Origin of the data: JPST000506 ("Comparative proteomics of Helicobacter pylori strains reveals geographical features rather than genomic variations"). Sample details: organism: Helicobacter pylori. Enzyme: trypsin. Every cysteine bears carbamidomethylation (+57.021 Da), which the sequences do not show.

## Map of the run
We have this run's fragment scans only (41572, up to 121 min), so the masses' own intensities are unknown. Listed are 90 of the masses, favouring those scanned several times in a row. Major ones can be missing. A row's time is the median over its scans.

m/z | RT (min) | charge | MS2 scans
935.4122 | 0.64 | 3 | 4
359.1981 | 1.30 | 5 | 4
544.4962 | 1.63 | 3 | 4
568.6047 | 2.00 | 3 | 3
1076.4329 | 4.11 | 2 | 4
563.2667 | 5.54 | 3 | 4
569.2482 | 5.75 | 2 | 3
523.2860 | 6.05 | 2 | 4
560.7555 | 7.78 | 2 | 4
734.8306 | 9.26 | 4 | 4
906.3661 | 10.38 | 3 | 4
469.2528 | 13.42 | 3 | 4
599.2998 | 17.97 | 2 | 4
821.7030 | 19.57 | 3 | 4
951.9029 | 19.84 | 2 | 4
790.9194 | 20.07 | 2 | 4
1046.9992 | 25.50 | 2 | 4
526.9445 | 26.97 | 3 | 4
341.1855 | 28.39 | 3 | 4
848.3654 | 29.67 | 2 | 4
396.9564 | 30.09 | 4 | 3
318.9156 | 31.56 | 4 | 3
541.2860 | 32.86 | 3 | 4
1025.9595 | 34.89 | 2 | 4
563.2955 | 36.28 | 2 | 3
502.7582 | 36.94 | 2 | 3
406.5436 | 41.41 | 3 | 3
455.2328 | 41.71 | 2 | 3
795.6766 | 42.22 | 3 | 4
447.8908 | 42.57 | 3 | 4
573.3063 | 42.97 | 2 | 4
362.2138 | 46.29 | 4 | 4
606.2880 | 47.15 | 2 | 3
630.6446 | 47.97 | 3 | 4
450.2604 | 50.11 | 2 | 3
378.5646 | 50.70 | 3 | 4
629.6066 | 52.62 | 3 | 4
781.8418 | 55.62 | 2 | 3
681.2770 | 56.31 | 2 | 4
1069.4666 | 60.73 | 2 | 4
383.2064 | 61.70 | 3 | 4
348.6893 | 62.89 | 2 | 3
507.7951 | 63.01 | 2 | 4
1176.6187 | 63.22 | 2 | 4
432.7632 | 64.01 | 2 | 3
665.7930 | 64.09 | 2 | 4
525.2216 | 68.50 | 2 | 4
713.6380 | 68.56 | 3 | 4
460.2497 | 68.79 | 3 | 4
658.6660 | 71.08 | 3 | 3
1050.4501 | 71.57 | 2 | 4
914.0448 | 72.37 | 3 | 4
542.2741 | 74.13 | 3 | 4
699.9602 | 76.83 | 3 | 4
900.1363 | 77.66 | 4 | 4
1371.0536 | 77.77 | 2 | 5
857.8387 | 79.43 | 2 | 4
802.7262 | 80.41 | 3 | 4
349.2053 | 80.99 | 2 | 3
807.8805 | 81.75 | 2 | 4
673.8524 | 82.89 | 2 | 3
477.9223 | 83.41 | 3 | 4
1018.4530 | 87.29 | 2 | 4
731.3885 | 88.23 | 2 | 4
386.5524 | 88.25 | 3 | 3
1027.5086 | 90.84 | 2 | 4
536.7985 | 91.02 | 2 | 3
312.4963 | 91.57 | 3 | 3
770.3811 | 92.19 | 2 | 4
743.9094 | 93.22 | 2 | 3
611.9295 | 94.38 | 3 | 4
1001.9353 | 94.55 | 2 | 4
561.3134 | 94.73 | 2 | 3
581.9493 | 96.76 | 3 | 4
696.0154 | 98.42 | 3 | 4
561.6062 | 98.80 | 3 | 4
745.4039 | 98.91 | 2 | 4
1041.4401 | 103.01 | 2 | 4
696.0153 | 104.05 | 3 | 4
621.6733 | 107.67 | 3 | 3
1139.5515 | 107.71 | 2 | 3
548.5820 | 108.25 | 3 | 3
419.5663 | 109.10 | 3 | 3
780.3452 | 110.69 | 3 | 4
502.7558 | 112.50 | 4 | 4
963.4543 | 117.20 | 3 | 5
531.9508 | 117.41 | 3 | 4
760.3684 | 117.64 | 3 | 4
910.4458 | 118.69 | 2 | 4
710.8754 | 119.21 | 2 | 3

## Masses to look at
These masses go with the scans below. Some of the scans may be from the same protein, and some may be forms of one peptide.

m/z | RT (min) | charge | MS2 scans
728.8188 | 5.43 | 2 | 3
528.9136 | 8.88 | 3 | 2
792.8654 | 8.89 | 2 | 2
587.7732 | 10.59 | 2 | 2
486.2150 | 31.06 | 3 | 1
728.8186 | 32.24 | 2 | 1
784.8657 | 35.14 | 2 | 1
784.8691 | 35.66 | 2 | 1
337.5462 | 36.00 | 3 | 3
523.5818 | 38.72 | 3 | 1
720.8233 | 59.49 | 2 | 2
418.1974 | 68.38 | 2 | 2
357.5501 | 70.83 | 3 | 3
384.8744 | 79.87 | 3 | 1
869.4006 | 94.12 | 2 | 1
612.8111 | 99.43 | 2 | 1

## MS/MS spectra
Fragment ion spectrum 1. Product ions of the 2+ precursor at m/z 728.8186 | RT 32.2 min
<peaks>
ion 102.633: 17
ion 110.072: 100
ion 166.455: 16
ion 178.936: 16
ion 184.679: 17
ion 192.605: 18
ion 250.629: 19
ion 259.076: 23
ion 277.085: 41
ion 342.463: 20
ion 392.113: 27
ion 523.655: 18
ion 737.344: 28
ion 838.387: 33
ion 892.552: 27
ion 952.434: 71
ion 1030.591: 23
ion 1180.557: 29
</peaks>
Rank 1: M[+15.9949]EDLNTSTMEAAK
P(correct): 90%
Close rivals: none
Annotated peaks: 952.434 -> y9, 277.085 -> b2, 838.387 -> y8, 1180.557 -> y11, 737.344 -> y7, 392.113 -> b3, 259.076 -> b2-H2O

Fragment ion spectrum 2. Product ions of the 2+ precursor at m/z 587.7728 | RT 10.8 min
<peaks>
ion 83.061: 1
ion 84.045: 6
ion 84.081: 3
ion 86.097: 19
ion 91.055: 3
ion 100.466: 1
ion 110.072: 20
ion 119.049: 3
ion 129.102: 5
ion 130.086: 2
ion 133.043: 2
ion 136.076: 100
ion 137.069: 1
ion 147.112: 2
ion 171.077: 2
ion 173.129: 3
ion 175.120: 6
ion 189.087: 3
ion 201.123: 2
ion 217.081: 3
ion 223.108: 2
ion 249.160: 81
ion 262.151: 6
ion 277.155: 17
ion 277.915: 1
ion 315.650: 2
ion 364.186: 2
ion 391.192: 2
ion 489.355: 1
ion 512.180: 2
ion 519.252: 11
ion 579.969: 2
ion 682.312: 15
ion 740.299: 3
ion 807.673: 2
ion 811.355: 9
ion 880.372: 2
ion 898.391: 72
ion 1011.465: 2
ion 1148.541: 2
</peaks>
Rank 1: YLSEYQESR
P(correct): 99%
Close rivals: none
Annotated peaks: 136.076 -> imm Y, 249.160 -> a2, 898.391 -> y7, 86.097 -> imm L/I, 277.155 -> b2, 682.312 -> y5, 519.252 -> y4, 811.355 -> y6, 175.120 -> y1, 84.045 -> imm E-H2O, 262.151 -> y2, 189.087 -> internal SE-CO, 217.081 -> internal SE, 173.129 -> internal LS-CO, 201.123 -> internal LS, 391.192 -> y3, 1011.465 -> y8, 880.372 -> y7-H2O, 364.186 -> b3

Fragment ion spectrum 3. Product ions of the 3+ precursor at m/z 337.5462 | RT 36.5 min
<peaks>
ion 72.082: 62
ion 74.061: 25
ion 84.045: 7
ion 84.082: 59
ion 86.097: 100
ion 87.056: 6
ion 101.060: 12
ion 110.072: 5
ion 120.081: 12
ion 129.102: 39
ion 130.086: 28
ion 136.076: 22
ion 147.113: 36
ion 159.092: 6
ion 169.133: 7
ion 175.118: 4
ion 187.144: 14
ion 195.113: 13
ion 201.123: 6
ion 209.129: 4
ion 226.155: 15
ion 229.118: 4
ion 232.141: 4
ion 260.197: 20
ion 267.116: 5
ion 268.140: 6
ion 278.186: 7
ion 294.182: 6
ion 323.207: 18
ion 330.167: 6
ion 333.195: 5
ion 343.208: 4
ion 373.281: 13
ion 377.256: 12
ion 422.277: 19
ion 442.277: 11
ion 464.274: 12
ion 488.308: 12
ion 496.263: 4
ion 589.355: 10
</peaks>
Rank 1: KPPVTDLIK
P(correct): 99%
Close rivals: none
Annotated peaks: 86.097 -> imm L/I, 72.082 -> imm V, 84.082 -> imm K-NH3, 129.102 -> y1-H2O, 147.113 -> y1, 130.086 -> y1-NH3, 74.061 -> y1++, 260.197 -> y2, 422.277 -> b4, 323.207 -> b3, 226.155 -> b2, 187.144 -> y3++, 373.281 -> y3, 195.113 -> internal PP, 488.308 -> y4, 589.355 -> y5, 294.182 -> internal PPV, 330.167 -> internal TDL, 201.123 -> internal VT, 209.129 -> b2-NH3, 229.118 -> internal DL

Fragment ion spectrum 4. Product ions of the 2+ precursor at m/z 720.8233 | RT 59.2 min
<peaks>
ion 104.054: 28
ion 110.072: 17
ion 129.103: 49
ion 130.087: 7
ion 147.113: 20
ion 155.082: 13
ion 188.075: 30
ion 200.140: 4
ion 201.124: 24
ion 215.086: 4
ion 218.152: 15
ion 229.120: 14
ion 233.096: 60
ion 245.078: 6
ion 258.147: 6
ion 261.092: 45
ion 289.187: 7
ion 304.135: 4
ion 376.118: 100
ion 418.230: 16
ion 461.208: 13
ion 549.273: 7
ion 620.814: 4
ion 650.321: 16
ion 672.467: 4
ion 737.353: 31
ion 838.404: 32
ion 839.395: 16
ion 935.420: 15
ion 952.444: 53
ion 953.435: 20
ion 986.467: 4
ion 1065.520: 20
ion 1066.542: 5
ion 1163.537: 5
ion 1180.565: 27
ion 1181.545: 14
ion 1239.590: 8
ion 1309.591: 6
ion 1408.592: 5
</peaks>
Against scan 1, the neutral mass is about 15.99 Da lighter. The peaks in common include that scan's y7, y8, y9 and y11. Moved by the same mass: that scan's b2 to 261.092, b3 to 376.118.
Rank 1: MEDLNTSTMEAAK
P(correct): 99%
Close rivals: none
Annotated peaks: 376.118 -> b3, 233.096 -> a2, 952.444 -> y9, 129.103 -> y1-H2O, 261.092 -> b2, 838.404 -> y8, 737.353 -> y7, 104.054 -> imm M, 1180.565 -> y11, 201.124 -> y2-NH3, 147.113 -> y1, 1065.520 -> y10, 650.321 -> y6, 418.230 -> y4, 935.420 -> y9-NH3, 218.152 -> y2, 229.120 -> internal DL, 130.087 -> y1-NH3, 549.273 -> y5, 289.187 -> y3, 245.078 -> internal ED, 1309.591 -> y12, 1163.537 -> y11-NH3, 200.140 -> y2-H2O

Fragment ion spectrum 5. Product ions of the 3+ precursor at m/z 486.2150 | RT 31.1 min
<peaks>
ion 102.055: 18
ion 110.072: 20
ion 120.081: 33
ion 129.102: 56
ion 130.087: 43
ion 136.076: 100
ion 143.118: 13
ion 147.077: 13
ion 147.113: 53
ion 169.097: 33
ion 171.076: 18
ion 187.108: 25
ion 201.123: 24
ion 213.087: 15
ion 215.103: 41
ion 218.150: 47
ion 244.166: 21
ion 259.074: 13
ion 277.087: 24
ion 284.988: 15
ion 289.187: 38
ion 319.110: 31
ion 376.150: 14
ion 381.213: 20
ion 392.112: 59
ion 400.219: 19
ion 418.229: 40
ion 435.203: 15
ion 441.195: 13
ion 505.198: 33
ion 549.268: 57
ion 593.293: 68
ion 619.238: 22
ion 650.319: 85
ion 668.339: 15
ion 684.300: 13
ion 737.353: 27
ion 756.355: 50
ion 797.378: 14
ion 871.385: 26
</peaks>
Same neutral mass as scan 1, at another charge. Recurring here: that scan's b2, b3 and y7.
Rank 1: M[+15.9949]EDLNTSTMEAAK
P(correct): 99%
Close rivals: none
Annotated peaks: 650.319 -> y6, 392.112 -> b3, 549.268 -> y5, 129.102 -> y1-H2O, 147.113 -> y1, 218.150 -> y2, 130.087 -> y1-NH3, 418.229 -> y4, 289.187 -> y3, 505.198 -> b4, 737.353 -> y7, 201.123 -> y2-NH3, 277.087 -> b2, 619.238 -> b5, 400.219 -> y4-H2O, 102.055 -> imm E, 213.087 -> b2-CH4SO, 259.074 -> b2-H2O, 441.195 -> b4-CH4SO
Probable second peptide in the scan: VDYPDYAK (2+), giving 215.103 -> b2, 381.213 -> y3, 593.293 -> y5, 756.355 -> y6, 871.385 -> y7

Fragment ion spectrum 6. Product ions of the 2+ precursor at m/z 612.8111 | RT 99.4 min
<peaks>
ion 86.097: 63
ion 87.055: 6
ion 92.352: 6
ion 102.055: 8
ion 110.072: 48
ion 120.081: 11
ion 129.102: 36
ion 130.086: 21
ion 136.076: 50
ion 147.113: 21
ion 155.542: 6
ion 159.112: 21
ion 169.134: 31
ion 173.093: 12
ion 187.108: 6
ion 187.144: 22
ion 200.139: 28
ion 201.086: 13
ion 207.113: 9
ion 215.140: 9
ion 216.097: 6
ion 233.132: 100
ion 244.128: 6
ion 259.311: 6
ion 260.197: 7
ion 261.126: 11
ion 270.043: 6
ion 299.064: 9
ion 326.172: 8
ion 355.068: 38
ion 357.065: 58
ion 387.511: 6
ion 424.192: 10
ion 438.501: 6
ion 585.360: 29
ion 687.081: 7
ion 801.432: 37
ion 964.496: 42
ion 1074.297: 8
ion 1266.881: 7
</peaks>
Rank 1: M[+15.9949]LYSEPEVLK
P(correct): 99%
Close rivals: none
Annotated peaks: 233.132 -> a2, 86.097 -> imm L/I, 136.076 -> imm Y, 964.496 -> y8, 801.432 -> y7, 129.102 -> y1-H2O, 585.360 -> y5, 130.086 -> y1-NH3, 147.113 -> y1, 261.126 -> b2, 424.192 -> b3, 326.172 -> internal PEV, 102.055 -> imm E, 260.197 -> y2

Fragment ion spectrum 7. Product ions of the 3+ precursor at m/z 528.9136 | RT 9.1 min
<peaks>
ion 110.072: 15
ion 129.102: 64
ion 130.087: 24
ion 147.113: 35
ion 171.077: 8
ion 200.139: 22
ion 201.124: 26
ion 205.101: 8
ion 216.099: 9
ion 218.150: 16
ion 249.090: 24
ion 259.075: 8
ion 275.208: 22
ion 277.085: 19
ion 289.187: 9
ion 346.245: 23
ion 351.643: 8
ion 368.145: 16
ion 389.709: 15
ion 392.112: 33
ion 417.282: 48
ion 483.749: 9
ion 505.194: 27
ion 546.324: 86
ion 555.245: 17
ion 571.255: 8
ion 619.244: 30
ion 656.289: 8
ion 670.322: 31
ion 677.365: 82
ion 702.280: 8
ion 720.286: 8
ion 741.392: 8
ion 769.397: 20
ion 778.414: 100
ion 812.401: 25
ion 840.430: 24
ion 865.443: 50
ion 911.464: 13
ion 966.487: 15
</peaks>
Compared with scan 5, the neutral mass is about 128.10 Da heavier. The peaks in common include that scan's b2, b3, b4, b5 and y1. Moved by the same mass: scan 5's y2 to 346.245 (y3 here), y3 to 417.282 (y4 here), y4 to 546.324 (y5 here), y5 to 677.365 (y6 here), y6 to 778.414 (y7 here).
Rank 1: M[+15.9949]EDLNTSTMEAAKK
P(correct): 99%
Close rivals: none
Annotated peaks: 778.414 -> y7, 546.324 -> y5, 677.365 -> y6, 129.102 -> y1-H2O, 865.443 -> y8, 417.282 -> y4, 147.113 -> y1, 392.112 -> b3, 619.244 -> b5, 505.194 -> b4, 249.090 -> a2, 130.087 -> y1-NH3, 346.245 -> y3, 275.208 -> y2, 200.139 -> internal AK, 277.085 -> b2, 555.245 -> b5-CH4SO, 966.487 -> y9, 389.709 -> y7++, 483.749 -> y9++, 216.099 -> internal NT, 656.289 -> b6-CH4SO, 720.286 -> b6, 702.280 -> b6-H2O, 259.075 -> b2-H2O

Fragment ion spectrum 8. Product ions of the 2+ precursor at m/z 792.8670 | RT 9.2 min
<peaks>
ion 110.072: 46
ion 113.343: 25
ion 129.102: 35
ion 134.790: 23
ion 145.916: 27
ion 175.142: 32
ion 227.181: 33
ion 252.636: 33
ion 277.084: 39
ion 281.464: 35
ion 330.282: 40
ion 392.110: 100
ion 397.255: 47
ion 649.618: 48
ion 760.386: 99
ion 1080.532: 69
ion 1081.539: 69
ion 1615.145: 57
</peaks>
Relative to scan 1, this peptide measures about 128.10 Da heavier. Shared peaks include scan 1's b2 and b3. Moved by the same mass: that scan's y9 to 1080.532 (y10 here).
Rank 1: M[+15.9949]EDLNTSTMEAAKK
P(correct): 60%
Close rivals: something else (40%)
Annotated peaks: 392.110 -> b3, 1081.539 -> y10 isotope, 1080.532 -> y10, 277.084 -> b2, 129.102 -> y1-H2O

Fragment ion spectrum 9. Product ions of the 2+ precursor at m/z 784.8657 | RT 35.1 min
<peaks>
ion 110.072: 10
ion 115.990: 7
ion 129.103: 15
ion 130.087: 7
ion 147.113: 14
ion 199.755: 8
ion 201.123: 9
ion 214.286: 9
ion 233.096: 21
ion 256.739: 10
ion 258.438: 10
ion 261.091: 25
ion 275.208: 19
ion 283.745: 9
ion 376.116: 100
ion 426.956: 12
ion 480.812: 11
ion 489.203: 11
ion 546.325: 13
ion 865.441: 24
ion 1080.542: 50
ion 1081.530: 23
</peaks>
Relative to scan 7, this peptide measures about 16.00 Da lighter. The peaks in common include scan 7's y1, y2, y5 and y8. Shifted by that mass: that scan's b2 to 261.091, b3 to 376.116, b4 to 489.203.
Rank 1: MEDLNTSTMEAAKK
P(correct): 99%
Close rivals: none
Annotated peaks: 376.116 -> b3, 1080.542 -> y10, 261.091 -> b2, 865.441 -> y8, 233.096 -> a2, 275.208 -> y2, 129.103 -> y1-H2O, 147.113 -> y1, 546.325 -> y5, 489.203 -> b4, 130.087 -> y1-NH3

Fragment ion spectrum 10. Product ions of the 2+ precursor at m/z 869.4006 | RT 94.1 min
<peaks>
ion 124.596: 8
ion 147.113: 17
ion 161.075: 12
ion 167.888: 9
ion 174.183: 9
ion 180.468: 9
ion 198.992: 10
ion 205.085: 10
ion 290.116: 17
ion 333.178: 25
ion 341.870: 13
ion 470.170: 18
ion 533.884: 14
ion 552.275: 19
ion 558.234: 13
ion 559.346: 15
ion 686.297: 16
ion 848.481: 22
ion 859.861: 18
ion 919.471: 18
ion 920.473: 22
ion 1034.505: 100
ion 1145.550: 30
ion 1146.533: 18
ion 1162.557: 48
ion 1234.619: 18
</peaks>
Rank 1: no confident match

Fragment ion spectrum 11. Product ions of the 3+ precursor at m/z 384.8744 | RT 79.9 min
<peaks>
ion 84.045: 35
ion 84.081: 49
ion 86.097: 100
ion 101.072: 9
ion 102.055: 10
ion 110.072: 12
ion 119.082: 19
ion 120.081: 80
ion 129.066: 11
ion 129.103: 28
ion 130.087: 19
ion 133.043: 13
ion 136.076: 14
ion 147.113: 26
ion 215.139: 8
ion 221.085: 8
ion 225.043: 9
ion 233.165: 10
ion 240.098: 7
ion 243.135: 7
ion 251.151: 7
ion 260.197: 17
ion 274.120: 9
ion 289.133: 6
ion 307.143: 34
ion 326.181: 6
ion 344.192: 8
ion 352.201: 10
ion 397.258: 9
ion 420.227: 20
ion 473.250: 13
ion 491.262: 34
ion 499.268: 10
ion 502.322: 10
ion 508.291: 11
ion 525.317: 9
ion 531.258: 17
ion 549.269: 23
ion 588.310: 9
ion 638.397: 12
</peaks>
Rank 1: KAGSFLELCK
P(correct): 99%
Close rivals: none
Annotated peaks: 86.097 -> imm L/I, 120.081 -> b3-H2O++, 84.081 -> imm K-NH3, 84.045 -> imm E-H2O, 491.262 -> b5, 307.143 -> y2, 129.103 -> y1-H2O, 147.113 -> y1, 549.269 -> y4, 420.227 -> y3, 130.087 -> y1-NH3, 531.258 -> y4-H2O, 473.250 -> b5-H2O, 133.043 -> imm C(cam), 129.066 -> internal AG, 102.055 -> imm E, 101.072 -> internal AG-CO, 274.120 -> internal LC, 215.139 -> internal LE-CO, 344.192 -> b4, 243.135 -> internal LE, 326.181 -> b4-H2O, 289.133 -> y2-H2O

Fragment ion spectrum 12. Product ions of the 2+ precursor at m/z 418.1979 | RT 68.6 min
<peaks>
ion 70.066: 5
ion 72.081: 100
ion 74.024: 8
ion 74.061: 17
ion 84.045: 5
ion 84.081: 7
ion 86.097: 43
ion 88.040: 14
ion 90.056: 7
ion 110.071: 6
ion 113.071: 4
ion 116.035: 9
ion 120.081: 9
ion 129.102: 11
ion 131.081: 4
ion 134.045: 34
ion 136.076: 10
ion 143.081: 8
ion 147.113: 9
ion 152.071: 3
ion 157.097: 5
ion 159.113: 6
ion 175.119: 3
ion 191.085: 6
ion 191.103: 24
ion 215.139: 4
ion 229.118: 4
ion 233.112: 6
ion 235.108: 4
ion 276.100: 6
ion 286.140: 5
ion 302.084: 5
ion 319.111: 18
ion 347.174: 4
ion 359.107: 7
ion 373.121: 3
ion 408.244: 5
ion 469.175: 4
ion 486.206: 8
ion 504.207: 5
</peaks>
Rank 1: SMGVEVVD
P(correct): 98%
Close rivals: none
Annotated peaks: 72.081 -> imm V, 134.045 -> y1, 88.040 -> imm D, 116.035 -> y1-H2O, 486.206 -> b5-H2O, 233.112 -> y2, 276.100 -> b3, 191.085 -> a2, 286.140 -> internal GVE, 84.045 -> imm E-H2O, 504.207 -> b5

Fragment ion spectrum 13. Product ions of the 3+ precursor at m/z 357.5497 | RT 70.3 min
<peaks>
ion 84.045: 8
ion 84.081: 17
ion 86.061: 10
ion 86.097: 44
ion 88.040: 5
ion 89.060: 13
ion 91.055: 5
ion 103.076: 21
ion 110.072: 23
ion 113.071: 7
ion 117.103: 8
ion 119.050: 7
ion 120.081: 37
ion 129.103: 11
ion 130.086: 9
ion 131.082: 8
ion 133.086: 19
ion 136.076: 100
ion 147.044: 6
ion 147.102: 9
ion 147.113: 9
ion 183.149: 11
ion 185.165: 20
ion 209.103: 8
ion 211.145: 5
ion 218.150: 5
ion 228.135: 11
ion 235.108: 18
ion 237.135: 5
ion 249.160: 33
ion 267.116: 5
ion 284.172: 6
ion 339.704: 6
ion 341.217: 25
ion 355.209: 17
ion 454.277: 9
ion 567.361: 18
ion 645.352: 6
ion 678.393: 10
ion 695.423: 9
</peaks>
Rank 1: YLVQLVHAK
P(correct): 99%
Close rivals: none
Annotated peaks: 136.076 -> imm Y, 86.097 -> imm L/I, 249.160 -> a2, 341.217 -> internal LVQ, 110.072 -> imm H, 567.361 -> y5, 355.209 -> y3, 84.081 -> imm K-NH3, 129.103 -> y1-H2O, 228.135 -> internal VQ, 678.393 -> y6-NH3, 147.113 -> y1, 454.277 -> y4, 695.423 -> y6, 130.086 -> y1-NH3, 84.045 -> imm Q-NH3, 209.103 -> internal HA, 339.704 -> y6-NH3++, 237.135 -> internal VH, 218.150 -> y2

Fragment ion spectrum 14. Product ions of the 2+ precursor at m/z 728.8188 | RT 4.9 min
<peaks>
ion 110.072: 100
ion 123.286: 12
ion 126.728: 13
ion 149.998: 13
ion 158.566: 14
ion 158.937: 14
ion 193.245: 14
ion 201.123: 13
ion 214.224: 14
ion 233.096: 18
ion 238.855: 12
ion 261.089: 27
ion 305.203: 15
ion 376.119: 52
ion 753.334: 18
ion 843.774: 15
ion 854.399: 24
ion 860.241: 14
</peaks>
Against scan 4, this peptide measures about 15.99 Da heavier. Shared peaks include scan 4's b2 and b3. Shifted by that mass: scan 4's y7 to 753.334, y8 to 854.399.
Rank 1: MEDLNTSTM[+15.9949]EAAK
P(correct): 90%
Close rivals: none
Annotated peaks: 376.119 -> b3, 261.089 -> b2, 854.399 -> y8, 233.096 -> a2, 753.334 -> y7, 201.123 -> y2-NH3

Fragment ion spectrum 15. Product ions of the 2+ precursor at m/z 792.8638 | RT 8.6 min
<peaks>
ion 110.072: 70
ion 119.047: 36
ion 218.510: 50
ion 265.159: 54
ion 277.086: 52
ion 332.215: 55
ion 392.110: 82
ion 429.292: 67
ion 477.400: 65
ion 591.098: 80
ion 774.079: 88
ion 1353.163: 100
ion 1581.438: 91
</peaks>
Rank 1: M[+15.9949]EDLNTSTMEAAKK
P(correct): 60%
Close rivals: something else (40%)
Annotated peaks: 392.110 -> b3, 277.086 -> b2

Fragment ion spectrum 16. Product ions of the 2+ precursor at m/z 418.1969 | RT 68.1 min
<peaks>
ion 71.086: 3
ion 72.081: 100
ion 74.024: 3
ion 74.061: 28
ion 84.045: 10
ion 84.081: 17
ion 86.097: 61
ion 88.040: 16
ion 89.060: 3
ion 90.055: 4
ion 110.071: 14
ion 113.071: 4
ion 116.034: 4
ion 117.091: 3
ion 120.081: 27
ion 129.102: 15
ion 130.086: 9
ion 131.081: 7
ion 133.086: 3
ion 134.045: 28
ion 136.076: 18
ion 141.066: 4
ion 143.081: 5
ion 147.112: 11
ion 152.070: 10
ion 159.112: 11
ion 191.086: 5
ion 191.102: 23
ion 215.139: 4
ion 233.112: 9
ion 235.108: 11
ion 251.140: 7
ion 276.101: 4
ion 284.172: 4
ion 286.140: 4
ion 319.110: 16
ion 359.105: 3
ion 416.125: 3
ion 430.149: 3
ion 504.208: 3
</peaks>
The same precursor as scan 12. Shared peaks include scan 12's b3, b5, y1 and y2.
Rank 1: SMGVEVVD
P(correct): 98%
Close rivals: none
Annotated peaks: 72.081 -> imm V, 134.045 -> y1, 88.040 -> imm D, 84.045 -> imm E-H2O, 233.112 -> y2, 191.086 -> a2, 276.101 -> b3, 116.034 -> y1-H2O, 286.140 -> internal GVE, 504.208 -> b5

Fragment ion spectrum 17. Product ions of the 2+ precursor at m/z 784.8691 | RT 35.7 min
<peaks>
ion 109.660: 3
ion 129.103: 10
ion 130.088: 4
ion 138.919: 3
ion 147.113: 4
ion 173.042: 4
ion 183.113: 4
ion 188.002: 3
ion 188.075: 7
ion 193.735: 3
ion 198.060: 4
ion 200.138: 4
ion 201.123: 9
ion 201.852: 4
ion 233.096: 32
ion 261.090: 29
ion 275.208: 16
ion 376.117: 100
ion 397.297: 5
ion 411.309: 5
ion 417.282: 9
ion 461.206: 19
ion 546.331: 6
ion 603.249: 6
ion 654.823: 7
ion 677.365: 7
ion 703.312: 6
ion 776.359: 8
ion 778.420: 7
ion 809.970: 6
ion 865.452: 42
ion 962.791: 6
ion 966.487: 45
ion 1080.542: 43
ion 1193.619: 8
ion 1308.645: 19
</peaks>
Same precursor as scan 9. The peaks in common include that scan's b2, b3, y1, y2, y5, y8 and y10.
Rank 1: MEDLNTSTMEAAKK
P(correct): 99%
Close rivals: none
Annotated peaks: 376.117 -> b3, 966.487 -> y9, 1080.542 -> y10, 865.452 -> y8, 233.096 -> a2, 261.090 -> b2, 1308.645 -> y12, 275.208 -> y2, 129.103 -> y1-H2O, 417.282 -> y4, 776.359 -> precursor-NH3++, 1193.619 -> y11, 677.365 -> y6, 654.823 -> y12++, 778.420 -> y7, 703.312 -> b13-NH3++, 546.331 -> y5, 603.249 -> b5, 130.088 -> y1-NH3, 147.113 -> y1, 200.138 -> internal AK

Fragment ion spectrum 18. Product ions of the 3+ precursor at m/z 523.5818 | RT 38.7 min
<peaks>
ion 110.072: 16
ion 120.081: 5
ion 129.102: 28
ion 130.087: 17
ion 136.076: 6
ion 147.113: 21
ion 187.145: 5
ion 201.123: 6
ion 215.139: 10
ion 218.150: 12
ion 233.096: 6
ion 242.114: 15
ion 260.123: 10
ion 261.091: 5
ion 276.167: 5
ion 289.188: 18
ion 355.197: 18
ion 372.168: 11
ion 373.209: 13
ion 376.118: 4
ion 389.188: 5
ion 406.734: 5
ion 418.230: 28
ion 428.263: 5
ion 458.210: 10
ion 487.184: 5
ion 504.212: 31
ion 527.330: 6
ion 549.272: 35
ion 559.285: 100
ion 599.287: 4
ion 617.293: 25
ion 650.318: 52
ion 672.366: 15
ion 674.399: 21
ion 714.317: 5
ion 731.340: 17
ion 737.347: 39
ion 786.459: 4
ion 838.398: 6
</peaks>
Compared with scan 4, the neutral mass is about 128.09 Da heavier. The peaks in common include that scan's y1, y2, y3, y4, y5, y6, y7 and y8. Shifted by that mass: that scan's b2 to 389.188 (b3 here), b3 to 504.212 (b4 here).
Rank 1: KMEDLNTSTMEAAK
P(correct): 99%
Close rivals: none
Annotated peaks: 650.318 -> y6, 737.347 -> y7, 549.272 -> y5, 504.212 -> b4, 129.102 -> y1-H2O, 418.230 -> y4, 617.293 -> b5, 147.113 -> y1, 289.188 -> y3, 130.087 -> y1-NH3, 731.340 -> b6, 218.150 -> y2, 233.096 -> internal TM, 838.398 -> y8, 201.123 -> y2-NH3, 714.317 -> b6-NH3, 389.188 -> b3, 261.091 -> internal ME, 487.184 -> b4-NH3, 599.287 -> b5-H2O, 376.118 -> internal MED

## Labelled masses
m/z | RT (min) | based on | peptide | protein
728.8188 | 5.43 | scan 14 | MEDLNTSTM[+15.9949]EAAK | rplK
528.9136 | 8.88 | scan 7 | M[+15.9949]EDLNTSTMEAAKK | rplK
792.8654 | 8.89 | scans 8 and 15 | M[+15.9949]EDLNTSTMEAAKK (uncertain) | rplK, if the peptide is right
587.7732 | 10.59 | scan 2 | YLSEYQESR | hemE
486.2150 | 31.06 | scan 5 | M[+15.9949]EDLNTSTMEAAK | rplK
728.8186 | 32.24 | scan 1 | M[+15.9949]EDLNTSTMEAAK | rplK
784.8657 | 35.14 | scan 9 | MEDLNTSTMEAAKK | rplK
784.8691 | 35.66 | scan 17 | MEDLNTSTMEAAKK | rplK
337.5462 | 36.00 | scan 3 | KPPVTDLIK | rplK
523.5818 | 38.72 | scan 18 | KMEDLNTSTMEAAK | rplK
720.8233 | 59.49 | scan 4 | MEDLNTSTMEAAK | rplK
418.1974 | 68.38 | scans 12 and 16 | SMGVEVVD | rplK
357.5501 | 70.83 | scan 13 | YLVQLVHAK | hemE
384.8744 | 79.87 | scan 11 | KAGSFLELCK | hemE
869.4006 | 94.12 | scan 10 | unlabelled | -
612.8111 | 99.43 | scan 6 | M[+15.9949]LYSEPEVLK | hemE

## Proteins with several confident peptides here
- Scans 1, 3, 4, 5, 7, 9, 12, 14, 16, 17 and 18: 5 peptides of Large ribosomal subunit protein uL11 (rplK, P66052). These scans cover residues 72-80, 112-126 and 134-141 of its 141 residues. Scans 8 and 15 may belong here too.
- Scans 2, 6, 11 and 13: 4 peptides of Uroporphyrinogen decarboxylase (hemE, O25325). These scans cover residues 26-34, 36-45, 163-172 and 328-336 of its 339 residues.